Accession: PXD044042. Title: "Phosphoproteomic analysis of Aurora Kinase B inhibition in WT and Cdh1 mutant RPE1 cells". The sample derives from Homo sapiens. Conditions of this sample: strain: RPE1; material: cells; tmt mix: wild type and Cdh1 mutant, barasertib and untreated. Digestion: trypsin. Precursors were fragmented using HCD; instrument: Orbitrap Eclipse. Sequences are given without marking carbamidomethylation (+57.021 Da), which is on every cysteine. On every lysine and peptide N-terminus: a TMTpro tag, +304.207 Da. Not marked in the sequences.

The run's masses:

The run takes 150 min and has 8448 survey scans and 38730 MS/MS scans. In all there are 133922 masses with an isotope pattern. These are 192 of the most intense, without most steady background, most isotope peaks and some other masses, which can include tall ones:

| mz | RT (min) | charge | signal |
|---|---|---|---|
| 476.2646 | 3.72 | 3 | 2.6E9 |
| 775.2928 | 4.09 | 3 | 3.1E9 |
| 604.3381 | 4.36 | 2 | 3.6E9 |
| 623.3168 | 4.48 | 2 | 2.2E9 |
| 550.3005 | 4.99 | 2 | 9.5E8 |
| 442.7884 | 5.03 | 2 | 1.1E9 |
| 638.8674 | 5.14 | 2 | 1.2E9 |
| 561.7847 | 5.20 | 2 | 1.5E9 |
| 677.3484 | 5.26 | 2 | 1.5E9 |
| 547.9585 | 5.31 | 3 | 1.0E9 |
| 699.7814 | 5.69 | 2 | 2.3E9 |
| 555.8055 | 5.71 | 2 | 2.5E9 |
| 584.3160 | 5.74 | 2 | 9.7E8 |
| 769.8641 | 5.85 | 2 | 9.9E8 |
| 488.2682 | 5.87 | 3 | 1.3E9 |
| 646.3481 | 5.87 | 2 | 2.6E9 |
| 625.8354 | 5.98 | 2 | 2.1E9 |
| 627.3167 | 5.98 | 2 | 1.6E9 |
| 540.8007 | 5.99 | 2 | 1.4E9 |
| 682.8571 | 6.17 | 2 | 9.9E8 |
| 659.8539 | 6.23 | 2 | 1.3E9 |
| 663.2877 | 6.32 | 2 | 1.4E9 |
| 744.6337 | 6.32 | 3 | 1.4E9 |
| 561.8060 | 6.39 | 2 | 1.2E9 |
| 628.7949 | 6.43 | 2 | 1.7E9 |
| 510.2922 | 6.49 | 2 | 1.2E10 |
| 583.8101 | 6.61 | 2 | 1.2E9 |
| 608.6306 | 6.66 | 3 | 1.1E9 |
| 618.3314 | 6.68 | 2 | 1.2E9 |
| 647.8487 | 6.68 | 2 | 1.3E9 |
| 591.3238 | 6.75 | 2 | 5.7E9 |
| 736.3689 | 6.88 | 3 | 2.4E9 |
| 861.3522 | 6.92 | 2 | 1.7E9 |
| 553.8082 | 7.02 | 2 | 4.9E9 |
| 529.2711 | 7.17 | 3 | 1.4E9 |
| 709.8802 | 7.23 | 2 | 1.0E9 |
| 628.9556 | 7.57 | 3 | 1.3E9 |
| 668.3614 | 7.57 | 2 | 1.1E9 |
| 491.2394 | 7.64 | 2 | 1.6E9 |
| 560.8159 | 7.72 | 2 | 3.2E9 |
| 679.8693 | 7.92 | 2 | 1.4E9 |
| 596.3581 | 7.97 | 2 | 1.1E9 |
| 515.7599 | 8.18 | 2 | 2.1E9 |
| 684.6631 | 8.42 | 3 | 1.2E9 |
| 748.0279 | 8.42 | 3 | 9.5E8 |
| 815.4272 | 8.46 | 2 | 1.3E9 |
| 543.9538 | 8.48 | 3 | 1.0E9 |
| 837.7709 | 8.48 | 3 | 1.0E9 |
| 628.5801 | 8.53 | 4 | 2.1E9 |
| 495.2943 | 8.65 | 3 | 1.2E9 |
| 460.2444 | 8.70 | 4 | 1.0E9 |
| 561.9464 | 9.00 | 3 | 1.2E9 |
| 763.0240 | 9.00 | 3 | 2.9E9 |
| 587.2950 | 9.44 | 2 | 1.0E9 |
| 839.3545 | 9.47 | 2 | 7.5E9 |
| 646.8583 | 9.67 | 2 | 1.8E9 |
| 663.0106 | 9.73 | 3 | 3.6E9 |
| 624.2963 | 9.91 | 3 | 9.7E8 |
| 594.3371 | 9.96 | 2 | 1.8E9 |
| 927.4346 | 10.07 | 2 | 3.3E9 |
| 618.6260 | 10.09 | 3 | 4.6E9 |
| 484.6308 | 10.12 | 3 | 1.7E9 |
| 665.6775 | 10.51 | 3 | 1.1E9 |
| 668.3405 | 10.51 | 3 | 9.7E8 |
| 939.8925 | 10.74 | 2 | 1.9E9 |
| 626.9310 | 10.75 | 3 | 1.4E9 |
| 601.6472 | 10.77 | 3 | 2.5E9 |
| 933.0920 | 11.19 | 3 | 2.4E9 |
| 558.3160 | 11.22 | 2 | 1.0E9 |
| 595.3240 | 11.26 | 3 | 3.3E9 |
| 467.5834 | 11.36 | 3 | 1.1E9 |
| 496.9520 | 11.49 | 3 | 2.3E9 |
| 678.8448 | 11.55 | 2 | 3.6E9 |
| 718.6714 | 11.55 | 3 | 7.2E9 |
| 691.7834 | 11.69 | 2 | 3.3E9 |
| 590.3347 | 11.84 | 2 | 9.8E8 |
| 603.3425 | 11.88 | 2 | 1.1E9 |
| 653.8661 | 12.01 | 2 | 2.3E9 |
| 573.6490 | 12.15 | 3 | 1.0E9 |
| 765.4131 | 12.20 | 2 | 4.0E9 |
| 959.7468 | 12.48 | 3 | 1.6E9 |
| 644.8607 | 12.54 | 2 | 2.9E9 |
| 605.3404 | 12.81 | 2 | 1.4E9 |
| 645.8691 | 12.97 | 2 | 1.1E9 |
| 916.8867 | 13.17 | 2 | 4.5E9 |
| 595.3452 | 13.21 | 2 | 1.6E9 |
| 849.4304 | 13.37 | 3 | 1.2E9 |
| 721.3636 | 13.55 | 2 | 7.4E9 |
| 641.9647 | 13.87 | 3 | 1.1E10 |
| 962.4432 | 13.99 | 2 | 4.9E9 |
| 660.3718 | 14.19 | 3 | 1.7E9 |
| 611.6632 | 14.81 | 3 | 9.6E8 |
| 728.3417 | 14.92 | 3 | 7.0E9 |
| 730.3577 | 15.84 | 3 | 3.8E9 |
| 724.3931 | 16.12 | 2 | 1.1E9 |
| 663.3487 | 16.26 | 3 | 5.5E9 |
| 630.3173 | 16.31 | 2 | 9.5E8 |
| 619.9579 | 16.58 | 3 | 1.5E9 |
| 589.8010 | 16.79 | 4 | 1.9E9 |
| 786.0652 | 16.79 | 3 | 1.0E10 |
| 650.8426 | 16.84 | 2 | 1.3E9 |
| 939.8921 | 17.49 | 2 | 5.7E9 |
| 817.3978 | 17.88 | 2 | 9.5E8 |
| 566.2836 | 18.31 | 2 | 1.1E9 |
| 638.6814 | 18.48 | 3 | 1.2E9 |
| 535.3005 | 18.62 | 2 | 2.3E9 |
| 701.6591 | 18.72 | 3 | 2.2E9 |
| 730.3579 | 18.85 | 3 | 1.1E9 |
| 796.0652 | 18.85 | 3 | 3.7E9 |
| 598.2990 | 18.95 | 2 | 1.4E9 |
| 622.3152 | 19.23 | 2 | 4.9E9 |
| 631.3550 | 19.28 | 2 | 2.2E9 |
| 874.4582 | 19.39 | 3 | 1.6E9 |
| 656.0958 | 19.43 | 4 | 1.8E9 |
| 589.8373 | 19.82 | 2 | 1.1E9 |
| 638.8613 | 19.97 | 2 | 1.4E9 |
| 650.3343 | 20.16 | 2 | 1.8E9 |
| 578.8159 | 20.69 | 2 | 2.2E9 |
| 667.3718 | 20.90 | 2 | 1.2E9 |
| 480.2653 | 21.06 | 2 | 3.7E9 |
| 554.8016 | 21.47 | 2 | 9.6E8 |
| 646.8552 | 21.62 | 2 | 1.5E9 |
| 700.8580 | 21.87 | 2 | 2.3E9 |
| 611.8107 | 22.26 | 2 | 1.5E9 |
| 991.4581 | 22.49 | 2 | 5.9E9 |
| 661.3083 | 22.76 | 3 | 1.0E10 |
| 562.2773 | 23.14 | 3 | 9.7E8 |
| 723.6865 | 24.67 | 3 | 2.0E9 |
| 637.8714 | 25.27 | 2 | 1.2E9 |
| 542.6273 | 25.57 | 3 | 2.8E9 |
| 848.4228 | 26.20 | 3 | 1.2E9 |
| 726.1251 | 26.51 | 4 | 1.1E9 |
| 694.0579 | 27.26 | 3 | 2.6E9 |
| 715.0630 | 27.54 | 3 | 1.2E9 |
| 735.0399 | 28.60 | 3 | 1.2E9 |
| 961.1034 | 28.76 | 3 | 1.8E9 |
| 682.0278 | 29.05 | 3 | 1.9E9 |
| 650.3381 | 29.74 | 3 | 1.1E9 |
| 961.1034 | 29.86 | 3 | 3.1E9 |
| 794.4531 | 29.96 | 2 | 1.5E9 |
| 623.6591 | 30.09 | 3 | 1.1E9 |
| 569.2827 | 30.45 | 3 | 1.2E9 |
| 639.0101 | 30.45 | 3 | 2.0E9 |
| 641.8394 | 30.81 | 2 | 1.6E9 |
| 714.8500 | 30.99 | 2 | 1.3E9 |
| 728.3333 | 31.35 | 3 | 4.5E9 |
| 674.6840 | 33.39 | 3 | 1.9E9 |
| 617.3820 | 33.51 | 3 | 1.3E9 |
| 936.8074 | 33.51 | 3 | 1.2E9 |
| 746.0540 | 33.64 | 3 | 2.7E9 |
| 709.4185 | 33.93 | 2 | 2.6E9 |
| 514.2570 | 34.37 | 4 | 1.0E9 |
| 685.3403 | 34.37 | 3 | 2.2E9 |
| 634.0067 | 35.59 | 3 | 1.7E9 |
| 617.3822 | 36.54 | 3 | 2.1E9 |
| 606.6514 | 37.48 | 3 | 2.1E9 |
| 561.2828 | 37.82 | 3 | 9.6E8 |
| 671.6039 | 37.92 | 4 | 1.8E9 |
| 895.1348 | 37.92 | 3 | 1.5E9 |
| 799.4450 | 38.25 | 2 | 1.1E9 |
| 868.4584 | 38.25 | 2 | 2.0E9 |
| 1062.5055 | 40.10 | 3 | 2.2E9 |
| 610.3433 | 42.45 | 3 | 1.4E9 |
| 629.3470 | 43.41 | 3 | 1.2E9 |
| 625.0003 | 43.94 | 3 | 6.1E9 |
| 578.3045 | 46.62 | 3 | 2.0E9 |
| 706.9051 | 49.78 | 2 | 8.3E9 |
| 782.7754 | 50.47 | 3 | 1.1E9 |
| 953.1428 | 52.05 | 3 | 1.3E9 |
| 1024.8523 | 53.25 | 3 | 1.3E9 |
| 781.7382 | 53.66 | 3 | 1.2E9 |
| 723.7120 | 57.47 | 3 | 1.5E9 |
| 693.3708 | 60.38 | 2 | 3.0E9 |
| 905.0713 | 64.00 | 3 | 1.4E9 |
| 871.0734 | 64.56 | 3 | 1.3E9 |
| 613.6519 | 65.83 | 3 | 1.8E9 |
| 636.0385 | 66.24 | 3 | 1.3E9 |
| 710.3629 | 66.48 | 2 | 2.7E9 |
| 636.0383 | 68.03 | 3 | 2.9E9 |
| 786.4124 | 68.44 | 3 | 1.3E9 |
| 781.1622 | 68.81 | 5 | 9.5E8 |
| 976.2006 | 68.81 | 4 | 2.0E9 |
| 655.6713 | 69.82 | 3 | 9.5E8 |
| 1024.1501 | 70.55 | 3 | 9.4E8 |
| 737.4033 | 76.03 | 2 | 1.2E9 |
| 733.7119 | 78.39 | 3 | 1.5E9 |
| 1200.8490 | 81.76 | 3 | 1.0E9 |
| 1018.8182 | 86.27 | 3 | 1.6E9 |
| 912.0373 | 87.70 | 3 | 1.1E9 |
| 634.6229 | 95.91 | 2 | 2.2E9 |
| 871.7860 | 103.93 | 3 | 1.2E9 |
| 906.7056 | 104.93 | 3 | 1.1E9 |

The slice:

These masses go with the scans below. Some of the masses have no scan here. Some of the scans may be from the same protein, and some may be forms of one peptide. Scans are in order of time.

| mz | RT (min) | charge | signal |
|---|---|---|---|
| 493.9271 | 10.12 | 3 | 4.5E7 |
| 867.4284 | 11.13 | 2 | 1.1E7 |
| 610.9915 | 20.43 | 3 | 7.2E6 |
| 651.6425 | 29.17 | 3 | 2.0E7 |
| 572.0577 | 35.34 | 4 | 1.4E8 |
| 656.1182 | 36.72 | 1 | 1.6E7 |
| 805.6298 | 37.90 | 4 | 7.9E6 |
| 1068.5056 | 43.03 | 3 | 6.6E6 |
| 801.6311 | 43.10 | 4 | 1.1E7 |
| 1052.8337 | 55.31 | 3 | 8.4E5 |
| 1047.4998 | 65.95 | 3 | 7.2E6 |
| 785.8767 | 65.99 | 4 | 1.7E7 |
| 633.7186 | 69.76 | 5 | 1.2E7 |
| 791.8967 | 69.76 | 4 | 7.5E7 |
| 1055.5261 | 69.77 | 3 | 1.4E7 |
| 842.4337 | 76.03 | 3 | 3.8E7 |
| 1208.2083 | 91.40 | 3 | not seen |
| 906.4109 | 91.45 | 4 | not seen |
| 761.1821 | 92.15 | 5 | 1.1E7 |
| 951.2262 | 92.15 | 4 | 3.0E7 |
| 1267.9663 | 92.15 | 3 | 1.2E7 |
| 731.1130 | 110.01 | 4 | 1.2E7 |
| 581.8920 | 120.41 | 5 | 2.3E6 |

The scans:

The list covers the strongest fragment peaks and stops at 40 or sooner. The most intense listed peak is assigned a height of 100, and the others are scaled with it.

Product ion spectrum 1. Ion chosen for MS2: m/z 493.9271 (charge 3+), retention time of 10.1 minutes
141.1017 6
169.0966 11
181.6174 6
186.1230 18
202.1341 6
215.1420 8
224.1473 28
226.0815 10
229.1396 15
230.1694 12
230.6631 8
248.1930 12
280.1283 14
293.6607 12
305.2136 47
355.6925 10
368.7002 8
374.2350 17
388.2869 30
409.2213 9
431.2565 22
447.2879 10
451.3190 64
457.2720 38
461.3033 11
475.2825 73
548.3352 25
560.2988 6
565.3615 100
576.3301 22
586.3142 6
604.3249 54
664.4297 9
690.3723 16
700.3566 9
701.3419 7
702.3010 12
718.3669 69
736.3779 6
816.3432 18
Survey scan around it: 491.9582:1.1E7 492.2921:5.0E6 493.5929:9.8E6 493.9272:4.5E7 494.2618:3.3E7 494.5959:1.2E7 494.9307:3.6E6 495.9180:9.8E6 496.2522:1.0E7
Marked peaks: 451.3190 is y1 +K, 565.3615 is y2 +N, 664.4297 is y3 +V, 702.3010 is b3 +S[Phospho]TE, 816.3432 is b4 +N, 548.3352 is y2-NH3, 475.2825 is b2-H3PO4, 604.3249 is b3-H3PO4, 718.3669 is b4-H3PO4, 305.2136 is tag ion
Best hit: S[Phospho]TENVNK
Reliability: 90%
Next best: ST[Phospho]ENVNK (prob. 10%)

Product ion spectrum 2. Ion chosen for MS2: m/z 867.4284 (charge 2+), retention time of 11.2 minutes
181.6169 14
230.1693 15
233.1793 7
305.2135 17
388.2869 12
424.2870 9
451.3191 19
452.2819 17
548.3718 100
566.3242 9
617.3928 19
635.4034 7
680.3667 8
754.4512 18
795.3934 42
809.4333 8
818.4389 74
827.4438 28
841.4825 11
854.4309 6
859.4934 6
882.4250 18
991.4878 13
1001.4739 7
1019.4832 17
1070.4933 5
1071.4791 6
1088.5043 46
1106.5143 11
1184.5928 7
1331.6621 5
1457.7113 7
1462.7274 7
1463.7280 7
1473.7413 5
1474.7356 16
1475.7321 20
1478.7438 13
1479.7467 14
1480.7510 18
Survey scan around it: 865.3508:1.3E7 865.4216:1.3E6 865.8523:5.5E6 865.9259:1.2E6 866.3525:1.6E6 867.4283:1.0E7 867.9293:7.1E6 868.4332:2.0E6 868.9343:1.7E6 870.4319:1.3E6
Marked peaks: 451.3191 is y1 +K, 548.3718 is y2 +P, 452.2819 is b1 +F, 566.3242 is b2 +N, 680.3667 is b3 +N, 795.3934 is b4 +D, 882.4250 is b5 +S, 1019.4832 is b6 +H, 617.3928 is y3-H3PO4, 754.4512 is y4-H3PO4, 841.4825 is y5-H3PO4, 1184.5928 is y8-H3PO4, 1001.4739 is b6-H2O, 1088.5043 is b7-H3PO4, 424.2870 is a1, 854.4309 is a5, 991.4878 is a6, 818.4389 is precursor-H3PO4^2, 305.2135 is tag ion
Best hit: FNNDSHS[Phospho]PK
Reliability: 99%
Next best: nothing close

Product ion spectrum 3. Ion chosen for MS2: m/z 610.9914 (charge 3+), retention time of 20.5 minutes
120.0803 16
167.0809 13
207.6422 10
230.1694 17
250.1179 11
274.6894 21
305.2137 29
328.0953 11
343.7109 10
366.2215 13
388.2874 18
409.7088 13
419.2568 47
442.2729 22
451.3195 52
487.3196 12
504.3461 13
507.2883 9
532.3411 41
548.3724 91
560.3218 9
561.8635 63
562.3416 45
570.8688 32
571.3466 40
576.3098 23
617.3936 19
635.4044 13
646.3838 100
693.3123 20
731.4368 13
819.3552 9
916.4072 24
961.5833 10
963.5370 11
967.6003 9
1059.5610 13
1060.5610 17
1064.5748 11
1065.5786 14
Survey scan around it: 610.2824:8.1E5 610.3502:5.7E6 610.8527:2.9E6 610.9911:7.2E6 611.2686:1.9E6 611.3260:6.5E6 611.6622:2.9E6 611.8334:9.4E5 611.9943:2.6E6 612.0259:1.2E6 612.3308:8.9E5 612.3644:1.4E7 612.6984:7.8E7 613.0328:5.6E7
Marked peaks: 451.3195 is y1 +K, 548.3724 is y2 +P, 274.6894 is y2^2, 419.2568 is b1 +N, 532.3411 is b2 +I, 646.3838 is b3 +N, 617.3936 is y3-H3PO4, 731.4368 is y4-H3PO4, 366.2215 is y4-H3PO4^2, 504.3461 is a2, 305.2137 is tag ion
Best hit: NINPSTANS[Phospho]PK
Reliability: 85%
Next best: NINPST[Phospho]ANSPK (prob. 5%); NINPS[Phospho]TANSPK (prob. 5%)

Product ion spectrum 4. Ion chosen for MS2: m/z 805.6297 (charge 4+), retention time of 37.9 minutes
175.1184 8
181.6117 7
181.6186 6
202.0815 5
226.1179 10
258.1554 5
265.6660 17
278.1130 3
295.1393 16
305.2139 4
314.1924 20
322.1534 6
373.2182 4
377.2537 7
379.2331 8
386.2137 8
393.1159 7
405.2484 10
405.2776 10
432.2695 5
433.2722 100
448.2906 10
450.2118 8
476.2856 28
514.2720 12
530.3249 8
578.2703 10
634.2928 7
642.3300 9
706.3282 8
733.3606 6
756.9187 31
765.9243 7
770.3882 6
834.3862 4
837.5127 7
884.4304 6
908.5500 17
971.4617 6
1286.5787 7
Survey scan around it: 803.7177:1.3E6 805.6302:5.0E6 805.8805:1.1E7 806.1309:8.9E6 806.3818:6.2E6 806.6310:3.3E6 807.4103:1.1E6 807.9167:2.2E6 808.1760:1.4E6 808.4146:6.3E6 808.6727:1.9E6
Marked peaks: 175.1184 is y1 +R, 322.1534 is y2 +M[Oxidation], 450.2118 is y3 +Q, 578.2703 is y4 +Q, 706.3282 is y5 +Q, 834.3862 is y6 +Q, 433.2722 is b1 +Q, 530.3249 is b2 +P, 837.5127 is b5 +PPL, 908.5500 is b6 +A, 258.1554 is y2-CH4SO, 386.2137 is y3-CH4SO, 514.2720 is y4-CH4SO, 642.3300 is y5-CH4SO, 770.3882 is y6-CH4SO, 884.4304 is y7-CH4SO, 971.4617 is y8-CH4SO, 1286.5787 is y12-CH4SO, 405.2776 is a1, 202.0815 is int. SN, 226.1179 is int. PQ, 379.2331 is int. PPLA, 393.1159 is int. PQS[Phospho], 405.2484 is int. PPPL, 476.2856 is int. PPPLA, 305.2139 is tag ion
Best hit: QPPPLAPQS[Phospho]PQGGVMGGSNSNQQQQM[Oxidation]R
Reliability: 60%
Next best: QPPPLAPQSPQGGVMGGS[Phospho]NSNQQQQM[Oxidation]R (prob. 15%); QPPPLAPQSPQGGVMGGSNS[Phospho]NQQQQM[Oxidation]R (prob. 15%)

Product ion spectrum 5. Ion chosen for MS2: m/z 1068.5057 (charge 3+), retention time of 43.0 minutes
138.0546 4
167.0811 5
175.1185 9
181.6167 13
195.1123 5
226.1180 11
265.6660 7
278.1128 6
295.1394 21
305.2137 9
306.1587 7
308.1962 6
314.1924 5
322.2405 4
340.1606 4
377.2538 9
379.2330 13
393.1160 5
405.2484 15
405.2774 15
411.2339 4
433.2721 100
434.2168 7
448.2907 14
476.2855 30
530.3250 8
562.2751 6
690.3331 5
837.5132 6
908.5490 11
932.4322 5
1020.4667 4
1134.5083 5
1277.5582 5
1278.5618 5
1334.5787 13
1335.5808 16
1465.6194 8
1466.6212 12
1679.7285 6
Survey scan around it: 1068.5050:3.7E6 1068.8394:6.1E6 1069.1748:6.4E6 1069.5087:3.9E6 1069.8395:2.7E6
Marked peaks: 175.1185 is y1 +R, 306.1587 is y2 +M, 434.2168 is y3 +Q, 562.2751 is y4 +Q, 690.3331 is y5 +Q, 932.4322 is y7 +NQ, 1277.5582 is y11, 1334.5787 is y12 +G, 1465.6194 is y13 +M, 433.2721 is b1 +Q, 530.3250 is b2 +P, 837.5132 is b5 +PPL, 908.5490 is b6 +A, 405.2774 is a1, 195.1123 is int. PP, 226.1180 is int. PQ, 308.1962 is int. PPL, 340.1606 is int. PQGG, 379.2330 is int. PPLA, 393.1160 is int. PQS[Phospho], 405.2484 is int. PPPL, 476.2855 is int. PPPLA, 305.2137 is tag ion, 1278.5618 is y11+i, 1335.5808 is y12+i, 1466.6212 is y13+i
Best hit: QPPPLAPQS[Phospho]PQGGVMGGSNSNQQQQMR
Reliability: 99%
Next best: nothing close

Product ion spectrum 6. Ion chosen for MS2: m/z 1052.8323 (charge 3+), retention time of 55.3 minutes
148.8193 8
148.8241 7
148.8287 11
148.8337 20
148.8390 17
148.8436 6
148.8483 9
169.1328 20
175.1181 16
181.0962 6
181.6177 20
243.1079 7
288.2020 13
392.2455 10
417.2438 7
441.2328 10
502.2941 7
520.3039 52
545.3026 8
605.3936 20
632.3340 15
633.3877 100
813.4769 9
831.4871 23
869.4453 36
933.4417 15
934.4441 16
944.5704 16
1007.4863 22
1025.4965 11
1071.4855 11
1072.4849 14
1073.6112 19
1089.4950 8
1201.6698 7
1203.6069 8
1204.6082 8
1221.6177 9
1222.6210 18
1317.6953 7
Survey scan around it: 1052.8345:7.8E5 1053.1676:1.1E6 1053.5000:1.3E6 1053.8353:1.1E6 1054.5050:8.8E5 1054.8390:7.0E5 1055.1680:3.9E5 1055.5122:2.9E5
Marked peaks: 175.1181 is y1 +R, 288.2020 is y2 +L, 417.2438 is y3 +E, 545.3026 is y4 +Q, 632.3340 is y5 +S, 933.4417 is y8 +PGM[Oxidation], 392.2455 is b1 +S, 520.3039 is b2 +Q, 633.3877 is b3 +L, 831.4871 is b5 +PT, 944.5704 is b6 +L, 1073.6112 is b7 +E, 1201.6698 is b8 +Q, 869.4453 is y8-CH4SO, 1089.4950 is y10-H3PO4, 502.2941 is b2-H2O, 813.4769 is b5-H2O, 605.3936 is a3, 243.1079 is int. QN, 441.2328 is int. PTLE, 934.4441 is y8+i
Best hit: SQLPTLEQDGGTQNPVSS[Phospho]PGM[Oxidation]SQELR
Reliability: 80%
Next best: SQLPTLEQDGGTQNPVS[Phospho]SPGM[Oxidation]SQELR (prob. 15%)

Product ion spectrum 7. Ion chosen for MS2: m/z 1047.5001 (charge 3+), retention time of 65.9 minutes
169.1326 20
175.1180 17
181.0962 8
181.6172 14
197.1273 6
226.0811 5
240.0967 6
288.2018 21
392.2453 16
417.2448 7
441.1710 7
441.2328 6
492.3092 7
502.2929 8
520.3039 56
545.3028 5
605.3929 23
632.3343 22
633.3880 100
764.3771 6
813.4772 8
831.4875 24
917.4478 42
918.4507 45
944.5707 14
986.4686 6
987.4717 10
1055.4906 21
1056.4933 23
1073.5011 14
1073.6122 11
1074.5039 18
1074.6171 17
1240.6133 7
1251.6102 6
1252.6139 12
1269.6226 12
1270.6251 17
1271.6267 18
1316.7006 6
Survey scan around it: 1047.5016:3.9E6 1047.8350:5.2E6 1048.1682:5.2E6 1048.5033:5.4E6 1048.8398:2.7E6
Marked peaks: 175.1180 is y1 +R, 288.2018 is y2 +L, 417.2448 is y3 +E, 545.3028 is y4 +Q, 632.3343 is y5 +S, 917.4478 is y8 +PGM, 392.2453 is b1 +S, 520.3039 is b2 +Q, 633.3880 is b3 +L, 831.4875 is b5 +PT, 944.5707 is b6 +L, 1073.6122 is b7 +E, 1316.7006 is b9 +QD, 986.4686 is y9-H3PO4, 1073.5011 is y10-H3PO4, 1269.6226 is y12-H3PO4, 502.2929 is b2-H2O, 813.4772 is b5-H2O, 492.3092 is a2, 605.3929 is a3, 169.1326 is int. PV-CO, 197.1273 is int. PV, 441.2328 is int. PTLE, 918.4507 is y8+i, 1074.5039 is y10-H3PO4+i, 1270.6251 is y12-H3PO4+i, 1271.6267 is y12-H3PO4+2i
Best hit: SQLPTLEQDGGTQNPVSS[Phospho]PGMSQELR
Reliability: 95%
Next best: nothing close

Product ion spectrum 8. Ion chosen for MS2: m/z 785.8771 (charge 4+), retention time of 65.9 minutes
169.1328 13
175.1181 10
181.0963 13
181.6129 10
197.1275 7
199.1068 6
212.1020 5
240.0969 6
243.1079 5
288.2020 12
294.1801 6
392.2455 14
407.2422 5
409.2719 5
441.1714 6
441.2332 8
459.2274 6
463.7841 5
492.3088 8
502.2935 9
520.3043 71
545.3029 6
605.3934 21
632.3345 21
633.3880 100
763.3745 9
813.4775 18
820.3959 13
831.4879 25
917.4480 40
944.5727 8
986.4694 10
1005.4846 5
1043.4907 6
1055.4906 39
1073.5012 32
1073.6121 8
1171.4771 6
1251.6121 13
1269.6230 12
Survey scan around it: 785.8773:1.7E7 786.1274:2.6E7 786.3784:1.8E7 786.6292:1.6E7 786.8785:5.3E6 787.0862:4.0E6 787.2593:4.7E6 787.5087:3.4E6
The same neutral mass as scan 7, in a different charge state and at about the same time. The peaks in common include that scan's b5, b6, b7, y1, y2, y4, y5 and y8.
Marked peaks: 175.1181 is y1 +R, 288.2020 is y2 +L, 545.3029 is y4 +QE, 632.3345 is y5 +S, 763.3745 is y6 +M, 820.3959 is y7 +G, 917.4480 is y8 +P, 459.2274 is y8^2, 1171.4771 is y10 +SS[Phospho], 392.2455 is b1 +S, 520.3043 is b2 +Q, 633.3880 is b3 +L, 831.4879 is b5 +PT, 944.5727 is b6 +L, 1073.6121 is b7 +E, 986.4694 is y9-H3PO4, 1073.5012 is y10-H3PO4, 1269.6230 is y12-H3PO4, 502.2935 is b2-H2O, 813.4775 is b5-H2O, 492.3088 is a2, 605.3934 is a3, 169.1328 is int. PV-CO, 181.0963 is int. PT-H2O, 197.1275 is int. PV, 199.1068 is int. PT, 212.1020 is int. NP, 243.1079 is int. QN, 441.2332 is int. PTLE
Best hit: SQLPTLEQDGGTQNPVSS[Phospho]PGMSQELR
Reliability: 95%
Next best: nothing close

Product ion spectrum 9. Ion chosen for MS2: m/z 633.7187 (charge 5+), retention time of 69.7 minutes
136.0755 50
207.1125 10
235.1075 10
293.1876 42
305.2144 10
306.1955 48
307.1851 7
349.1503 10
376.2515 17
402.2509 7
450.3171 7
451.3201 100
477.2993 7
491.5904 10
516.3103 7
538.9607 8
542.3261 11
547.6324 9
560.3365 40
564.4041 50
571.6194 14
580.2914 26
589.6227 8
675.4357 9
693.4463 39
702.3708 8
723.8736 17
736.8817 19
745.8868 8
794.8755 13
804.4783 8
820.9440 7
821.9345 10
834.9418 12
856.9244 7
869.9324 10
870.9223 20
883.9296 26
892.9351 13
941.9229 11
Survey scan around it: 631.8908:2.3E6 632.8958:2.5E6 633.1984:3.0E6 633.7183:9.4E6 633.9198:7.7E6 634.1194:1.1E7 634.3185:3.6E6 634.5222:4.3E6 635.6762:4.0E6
Marked peaks: 451.3201 is y1 +K, 564.4041 is y2 +L, 693.4463 is y3 +E, 560.3365 is y7^2, 376.2515 is b1 +A, 477.2993 is b2 +T, 941.9229 is b14^2, 675.4357 is y3-H2O, 804.4783 is y4-NH3, 402.2509 is y4-H2O^2, 516.3103 is y6-NH3^2, 794.8755 is b12-H3PO4^2, 892.9351 is b14-H3PO4^2, 207.1125 is int. YA-CO, 235.1075 is int. YA, 349.1503 is int. YAN, 136.0755 is imm(Y), 305.2144 is tag ion
Best hit: ATT[Phospho]PPNQGRPDS[Phospho]PVYANLQELK
Reliability: 90%
Next best: nothing close

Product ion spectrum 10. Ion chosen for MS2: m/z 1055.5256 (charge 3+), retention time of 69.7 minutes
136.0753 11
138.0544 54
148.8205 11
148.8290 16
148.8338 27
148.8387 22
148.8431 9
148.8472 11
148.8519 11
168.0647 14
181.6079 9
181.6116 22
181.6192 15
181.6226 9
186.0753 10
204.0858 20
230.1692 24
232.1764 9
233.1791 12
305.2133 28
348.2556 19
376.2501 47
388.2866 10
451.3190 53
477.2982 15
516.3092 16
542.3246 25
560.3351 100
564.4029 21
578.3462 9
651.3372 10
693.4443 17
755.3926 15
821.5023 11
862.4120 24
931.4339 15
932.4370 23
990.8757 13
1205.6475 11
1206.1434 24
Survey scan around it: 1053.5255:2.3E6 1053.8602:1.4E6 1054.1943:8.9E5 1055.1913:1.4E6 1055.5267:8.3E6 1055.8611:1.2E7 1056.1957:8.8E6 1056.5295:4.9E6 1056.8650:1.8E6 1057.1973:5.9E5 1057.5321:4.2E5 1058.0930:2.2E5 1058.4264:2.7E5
The same neutral mass as scan 9, in a different charge state and at about the same time. A modification may sit on another residue here, which would move the fragments between the two sites. Recurring here: scan 9's b1, b2, y1, y2, y3 and y7^2.
Marked peaks: 451.3190 is y1 +K, 564.4029 is y2 +L, 693.4443 is y3 +E, 821.5023 is y4 +Q, 560.3351 is y7^2 +ANL, 376.2501 is b1 +A, 477.2982 is b2 +T, 578.3462 is b3 +T, 516.3092 is y6-NH3^2, 348.2556 is a1, 136.0753 is imm(Y), 305.2133 is tag ion
Best hit: ATTPPNQGRPDS[Phospho]PVY[Phospho]ANLQELK
Reliability: 65%
Next best: ATT[Phospho]PPNQGRPDS[Phospho]PVYANLQELK (prob. 15%); ATT[Phospho]PPNQGRPDSPVY[Phospho]ANLQELK (prob. 5%)

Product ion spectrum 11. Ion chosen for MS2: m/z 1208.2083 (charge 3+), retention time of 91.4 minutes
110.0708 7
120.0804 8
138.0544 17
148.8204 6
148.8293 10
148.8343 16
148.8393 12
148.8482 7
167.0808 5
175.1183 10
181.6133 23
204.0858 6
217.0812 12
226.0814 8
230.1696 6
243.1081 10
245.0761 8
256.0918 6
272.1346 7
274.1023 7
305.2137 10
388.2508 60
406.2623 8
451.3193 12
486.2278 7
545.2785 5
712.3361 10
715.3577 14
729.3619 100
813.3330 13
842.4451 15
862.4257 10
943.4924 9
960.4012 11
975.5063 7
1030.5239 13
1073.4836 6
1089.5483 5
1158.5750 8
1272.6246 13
Marked peaks: 175.1183 is y1 +R, 545.2785 is y4 +QQN, 729.3619 is y6 +PS, 842.4451 is y7 +L, 943.4924 is y8 +T, 1030.5239 is y9 +S, 1158.5750 is y10 +Q, 1272.6246 is y11 +N, 486.2278 is b1 +T[Phospho], 813.3330 is b4 +PDD, 960.4012 is b5 +F, 1073.4836 is b6 +L, 272.1346 is y2-NH3, 712.3361 is y6-NH3, 715.3577 is b4-H3PO4, 862.4257 is b5-H3PO4, 975.5063 is b6-H3PO4, 1089.5483 is b7-H3PO4, 217.0812 is int. DT, 243.1081 is int. NQ, 245.0761 is int. DE, 256.0918 is int. DTG-H2O, 274.1023 is int. DTG, 120.0804 is imm(F), 305.2137 is tag ion
Best hit: T[Phospho]PDDFLNSVDEMDTGDTINQSTLPSQQNR
Reliability: 90%
Next best: nothing close

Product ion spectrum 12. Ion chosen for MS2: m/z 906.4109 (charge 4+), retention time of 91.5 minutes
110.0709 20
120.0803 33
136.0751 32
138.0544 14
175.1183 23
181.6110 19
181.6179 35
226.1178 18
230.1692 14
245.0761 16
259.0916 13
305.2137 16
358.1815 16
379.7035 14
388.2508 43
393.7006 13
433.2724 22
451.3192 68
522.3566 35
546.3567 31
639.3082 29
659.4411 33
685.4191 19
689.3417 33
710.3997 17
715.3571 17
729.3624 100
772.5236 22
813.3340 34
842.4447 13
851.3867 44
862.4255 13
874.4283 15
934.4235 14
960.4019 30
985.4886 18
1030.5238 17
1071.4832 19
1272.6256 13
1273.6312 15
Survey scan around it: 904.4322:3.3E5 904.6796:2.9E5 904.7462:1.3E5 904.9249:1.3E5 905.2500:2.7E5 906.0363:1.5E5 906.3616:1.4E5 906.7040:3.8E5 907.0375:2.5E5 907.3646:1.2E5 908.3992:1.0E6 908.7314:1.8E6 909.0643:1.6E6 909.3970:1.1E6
Same neutral mass as scan 11, at another charge and at about the same time. The peaks in common include scan 11's b4, b5, y1, y6, y7, y9 and y11.
Marked peaks: 175.1183 is y1 +R, 729.3624 is y6, 842.4447 is y7 +L, 1030.5238 is y9 +ST, 1272.6256 is y11 +NQ, 813.3340 is b4, 960.4019 is b5 +F, 715.3571 is b4-H3PO4, 862.4255 is b5-H3PO4, 120.0803 is imm(F), 305.2137 is tag ion, 1273.6312 is y11+i
Best hit: T[Phospho]PDDFLNSVDEMDTGDTINQSTLPSQQNR
Reliability: 90%
Next best: nothing close

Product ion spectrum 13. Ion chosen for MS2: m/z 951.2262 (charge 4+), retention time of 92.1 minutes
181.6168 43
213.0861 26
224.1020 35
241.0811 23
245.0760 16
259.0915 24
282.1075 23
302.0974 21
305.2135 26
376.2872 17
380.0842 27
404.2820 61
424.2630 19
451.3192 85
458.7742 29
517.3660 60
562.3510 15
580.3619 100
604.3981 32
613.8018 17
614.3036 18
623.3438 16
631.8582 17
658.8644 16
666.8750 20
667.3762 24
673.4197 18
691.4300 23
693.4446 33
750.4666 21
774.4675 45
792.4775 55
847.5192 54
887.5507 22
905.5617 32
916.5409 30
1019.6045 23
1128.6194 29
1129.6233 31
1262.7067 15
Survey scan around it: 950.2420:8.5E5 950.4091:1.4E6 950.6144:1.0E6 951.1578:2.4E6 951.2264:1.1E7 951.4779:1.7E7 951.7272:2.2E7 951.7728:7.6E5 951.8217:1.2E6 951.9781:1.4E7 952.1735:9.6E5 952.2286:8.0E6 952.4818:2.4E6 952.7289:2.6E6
Marked peaks: 451.3192 is y1 +K, 580.3619 is y2 +E, 693.4446 is y3 +I, 750.4666 is y4 +G, 847.5192 is y5 +P, 424.2630 is y5^2, 613.8018 is y8^2 +PDS[Phospho], 404.2820 is b1 +V, 517.3660 is b2 +L, 604.3981 is b3 +S, 691.4300 is b4 +S, 792.4775 is b5 +T, 905.5617 is b6 +I, 1019.6045 is b7 +N, 562.3510 is y2-H2O, 916.5409 is y6-H3PO4, 458.7742 is y6-H3PO4^2, 1128.6194 is y8-H3PO4, 673.4197 is b4-H2O, 774.4675 is b5-H2O, 887.5507 is b6-H2O, 376.2872 is a1, 213.0861 is int. PD, 241.0811 is int. EE-H2O, 245.0760 is int. DE, 259.0915 is int. EE, 302.0974 is int. DEG, 380.0842 is int. PDS[Phospho], 305.2135 is tag ion, 614.3036 is y8^2+i, 1129.6233 is y8-H3PO4+i
Best hit: VLSSTINNQAVETDEGIEEEIPDS[Phospho]PGIEK
Reliability: 99%
Next best: nothing close

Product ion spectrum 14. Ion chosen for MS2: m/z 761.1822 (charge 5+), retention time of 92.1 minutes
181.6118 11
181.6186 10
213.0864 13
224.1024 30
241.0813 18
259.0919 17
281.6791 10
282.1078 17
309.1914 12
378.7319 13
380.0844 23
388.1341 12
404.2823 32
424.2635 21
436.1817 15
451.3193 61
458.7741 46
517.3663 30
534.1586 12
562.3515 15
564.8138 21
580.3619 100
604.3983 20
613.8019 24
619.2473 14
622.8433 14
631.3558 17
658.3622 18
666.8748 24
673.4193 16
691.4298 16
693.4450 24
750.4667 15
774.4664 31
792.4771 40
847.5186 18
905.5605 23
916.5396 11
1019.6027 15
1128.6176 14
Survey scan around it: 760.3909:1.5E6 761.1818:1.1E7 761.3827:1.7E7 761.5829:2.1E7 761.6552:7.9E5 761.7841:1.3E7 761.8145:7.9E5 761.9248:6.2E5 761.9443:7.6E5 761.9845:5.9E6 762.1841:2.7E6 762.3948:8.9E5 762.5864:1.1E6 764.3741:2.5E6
Same neutral mass as scan 13, in a different charge state and at about the same time. Shared peaks include that scan's b7, y1, y2, y3, y4, y5, y5^2 and y8^2.
Marked peaks: 451.3193 is y1 +K, 580.3619 is y2 +E, 693.4450 is y3 +I, 750.4667 is y4 +G, 847.5186 is y5 +P, 424.2635 is y5^2, 613.8019 is y8^2 +PDS[Phospho], 404.2823 is b1 +V, 517.3663 is b2 +L, 604.3983 is b3 +S, 691.4298 is b4 +S, 792.4771 is b5 +T, 905.5605 is b6 +I, 1019.6027 is b7 +N, 562.3515 is y2-H2O, 281.6791 is y2-H2O^2, 916.5396 is y6-H3PO4, 458.7741 is y6-H3PO4^2, 1128.6176 is y8-H3PO4, 564.8138 is y8-H3PO4^2, 673.4193 is b4-H2O, 774.4664 is b5-H2O, 213.0864 is int. PD, 241.0813 is int. EE-H2O, 259.0919 is int. EE, 380.0844 is int. PDS[Phospho], 388.1341 is int. EEE, 534.1586 is int. PDS[Phospho]PG
Best hit: VLSSTINNQAVETDEGIEEEIPDS[Phospho]PGIEK
Reliability: 99%
Next best: nothing close

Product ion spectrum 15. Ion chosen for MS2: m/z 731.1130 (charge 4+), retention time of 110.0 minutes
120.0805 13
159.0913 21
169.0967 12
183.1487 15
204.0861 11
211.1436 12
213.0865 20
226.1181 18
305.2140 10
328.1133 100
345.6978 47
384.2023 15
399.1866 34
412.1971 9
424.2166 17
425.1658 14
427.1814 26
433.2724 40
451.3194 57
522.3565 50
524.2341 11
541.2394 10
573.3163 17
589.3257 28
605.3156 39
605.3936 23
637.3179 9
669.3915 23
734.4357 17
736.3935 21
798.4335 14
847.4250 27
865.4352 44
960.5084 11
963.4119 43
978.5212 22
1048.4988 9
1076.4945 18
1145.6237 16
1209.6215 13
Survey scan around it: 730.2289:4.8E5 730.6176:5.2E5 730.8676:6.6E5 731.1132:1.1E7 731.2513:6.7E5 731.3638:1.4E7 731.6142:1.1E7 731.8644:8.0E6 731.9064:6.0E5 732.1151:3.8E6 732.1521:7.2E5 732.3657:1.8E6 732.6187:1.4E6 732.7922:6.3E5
Marked peaks: 451.3194 is y1 +K, 522.3565 is y2 +A, 669.3915 is y3 +M[Oxidation], 798.4335 is y4 +E, 1209.6215 is y8, 605.3156 is y8^2, 433.2724 is b1 +Q, 963.4119 is b5, 1076.4945 is b6 +I, 605.3936 is y3-CH4SO, 734.4357 is y4-CH4SO, 1145.6237 is y8-CH4SO, 573.3163 is y8-CH4SO^2, 589.3257 is b3-H3PO4, 736.3935 is b4-H3PO4, 865.4352 is b5-H3PO4, 978.5212 is b6-H3PO4, 1048.4988 is a6, 169.0967 is int. PA, 183.1487 is int. IP-CO, 211.1436 is int. IP, 213.0865 is int. PD, 226.1181 is int. PAG, 328.1133 is int. PDD, 412.1971 is int. PAGW, 427.1814 is int. PDDV, 524.2341 is int. PDDVP, 541.2394 is int. PAGWE, 637.3179 is int. PDDVPL, 120.0805 is imm(F), 159.0913 is imm(W), 305.2140 is tag ion
Best hit: QSS[Phospho]FEIPDDVPLPAGWEM[Oxidation]AK
Reliability: 55%
Next best: QS[Phospho]SFEIPDDVPLPAGWEM[Oxidation]AK (prob. 45%)

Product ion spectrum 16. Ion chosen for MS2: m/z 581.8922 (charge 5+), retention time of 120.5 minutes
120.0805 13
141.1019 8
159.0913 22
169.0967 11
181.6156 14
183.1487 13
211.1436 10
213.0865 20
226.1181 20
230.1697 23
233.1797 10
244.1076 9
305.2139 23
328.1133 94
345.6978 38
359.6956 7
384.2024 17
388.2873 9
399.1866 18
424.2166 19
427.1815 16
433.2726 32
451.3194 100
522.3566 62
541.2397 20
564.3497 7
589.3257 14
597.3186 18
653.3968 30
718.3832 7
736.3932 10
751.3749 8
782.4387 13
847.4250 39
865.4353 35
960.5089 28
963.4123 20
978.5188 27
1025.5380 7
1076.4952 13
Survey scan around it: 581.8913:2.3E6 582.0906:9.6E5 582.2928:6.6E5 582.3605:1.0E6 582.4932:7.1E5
Marked peaks: 451.3194 is y1 +K, 522.3566 is y2 +A, 653.3968 is y3 +M, 782.4387 is y4 +E, 1025.5380 is y6 +GW, 597.3186 is y8^2 +PA, 433.2726 is b1 +Q, 963.4123 is b5, 1076.4952 is b6 +I, 589.3257 is b3-H3PO4, 736.3932 is b4-H3PO4, 865.4353 is b5-H3PO4, 978.5188 is b6-H3PO4, 141.1019 is int. PA-CO, 169.0967 is int. PA, 183.1487 is int. IP-CO, 211.1436 is int. IP, 213.0865 is int. PD, 226.1181 is int. PAG, 244.1076 is int. GW, 328.1133 is int. PDD, 427.1815 is int. PDDV, 541.2397 is int. PAGWE, 120.0805 is imm(F), 159.0913 is imm(W), 305.2139 is tag ion
Best hit: QS[Phospho]SFEIPDDVPLPAGWEMAK
Reliability: 50%
Next best: QSS[Phospho]FEIPDDVPLPAGWEMAK (prob. 45%)

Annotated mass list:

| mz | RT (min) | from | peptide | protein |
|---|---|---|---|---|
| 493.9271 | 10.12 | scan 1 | S[Phospho]TENVNK (site uncertain) | ARHGAP12 |
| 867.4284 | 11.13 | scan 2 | FNNDSHS[Phospho]PK | ARHGAP12 |
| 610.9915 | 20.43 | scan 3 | NINPSTANS[Phospho]PK (site uncertain) | YAP1 |
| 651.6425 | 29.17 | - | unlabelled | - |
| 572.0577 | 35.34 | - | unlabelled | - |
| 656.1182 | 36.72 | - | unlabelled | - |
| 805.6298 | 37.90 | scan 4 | QPPPLAPQS[Phospho]PQGGVMGGSNSNQQQQM[Oxidation]R (site uncertain) | YAP1 |
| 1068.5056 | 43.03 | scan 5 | QPPPLAPQS[Phospho]PQGGVMGGSNSNQQQQMR | YAP1 |
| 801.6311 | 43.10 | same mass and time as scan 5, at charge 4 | QPPPLAPQS[Phospho]PQGGVMGGSNSNQQQQMR | YAP1 |
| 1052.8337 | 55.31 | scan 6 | SQLPTLEQDGGTQNPVSS[Phospho]PGM[Oxidation]SQELR (site uncertain) | YAP1 |
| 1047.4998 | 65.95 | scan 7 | SQLPTLEQDGGTQNPVSS[Phospho]PGMSQELR | YAP1 |
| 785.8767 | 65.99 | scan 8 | SQLPTLEQDGGTQNPVSS[Phospho]PGMSQELR | YAP1 |
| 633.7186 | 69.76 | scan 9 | ATT[Phospho]PPNQGRPDS[Phospho]PVYANLQELK | ARHGAP12 |
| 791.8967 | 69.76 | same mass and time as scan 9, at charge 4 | ATT[Phospho]PPNQGRPDS[Phospho]PVYANLQELK | ARHGAP12 |
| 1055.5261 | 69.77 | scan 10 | ATTPPNQGRPDS[Phospho]PVY[Phospho]ANLQELK (site uncertain) | ARHGAP12 |
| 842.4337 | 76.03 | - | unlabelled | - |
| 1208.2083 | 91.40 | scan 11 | T[Phospho]PDDFLNSVDEMDTGDTINQSTLPSQQNR | YAP1 |
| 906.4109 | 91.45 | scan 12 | T[Phospho]PDDFLNSVDEMDTGDTINQSTLPSQQNR | YAP1 |
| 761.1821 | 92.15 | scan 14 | VLSSTINNQAVETDEGIEEEIPDS[Phospho]PGIEK | ARHGAP12 |
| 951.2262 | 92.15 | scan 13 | VLSSTINNQAVETDEGIEEEIPDS[Phospho]PGIEK | ARHGAP12 |
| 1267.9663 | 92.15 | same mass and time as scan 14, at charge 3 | VLSSTINNQAVETDEGIEEEIPDS[Phospho]PGIEK | ARHGAP12 |
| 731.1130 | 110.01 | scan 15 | QSS[Phospho]FEIPDDVPLPAGWEM[Oxidation]AK (site uncertain) | YAP1 |
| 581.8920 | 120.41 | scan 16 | QS[Phospho]SFEIPDDVPLPAGWEMAK (site uncertain) | YAP1 |

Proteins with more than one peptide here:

- Scans 1, 2, 9, 10, 13 and 14: 4 peptides of Rho GTPase-activating protein 12 (ARHGAP12, Q8IWW6). These scans cover residues 103-109, 159-167, 229-250 and 569-597 of its 846 residues.
- Scans 3, 4, 5, 6, 7, 8, 11, 12, 15 and 16: 5 peptides of Transcriptional coactivator YAP1 (YAP1, P46937). These scans cover residues 162-181, 281-307, 332-342, 350-375 and 412-440 of its 504 residues.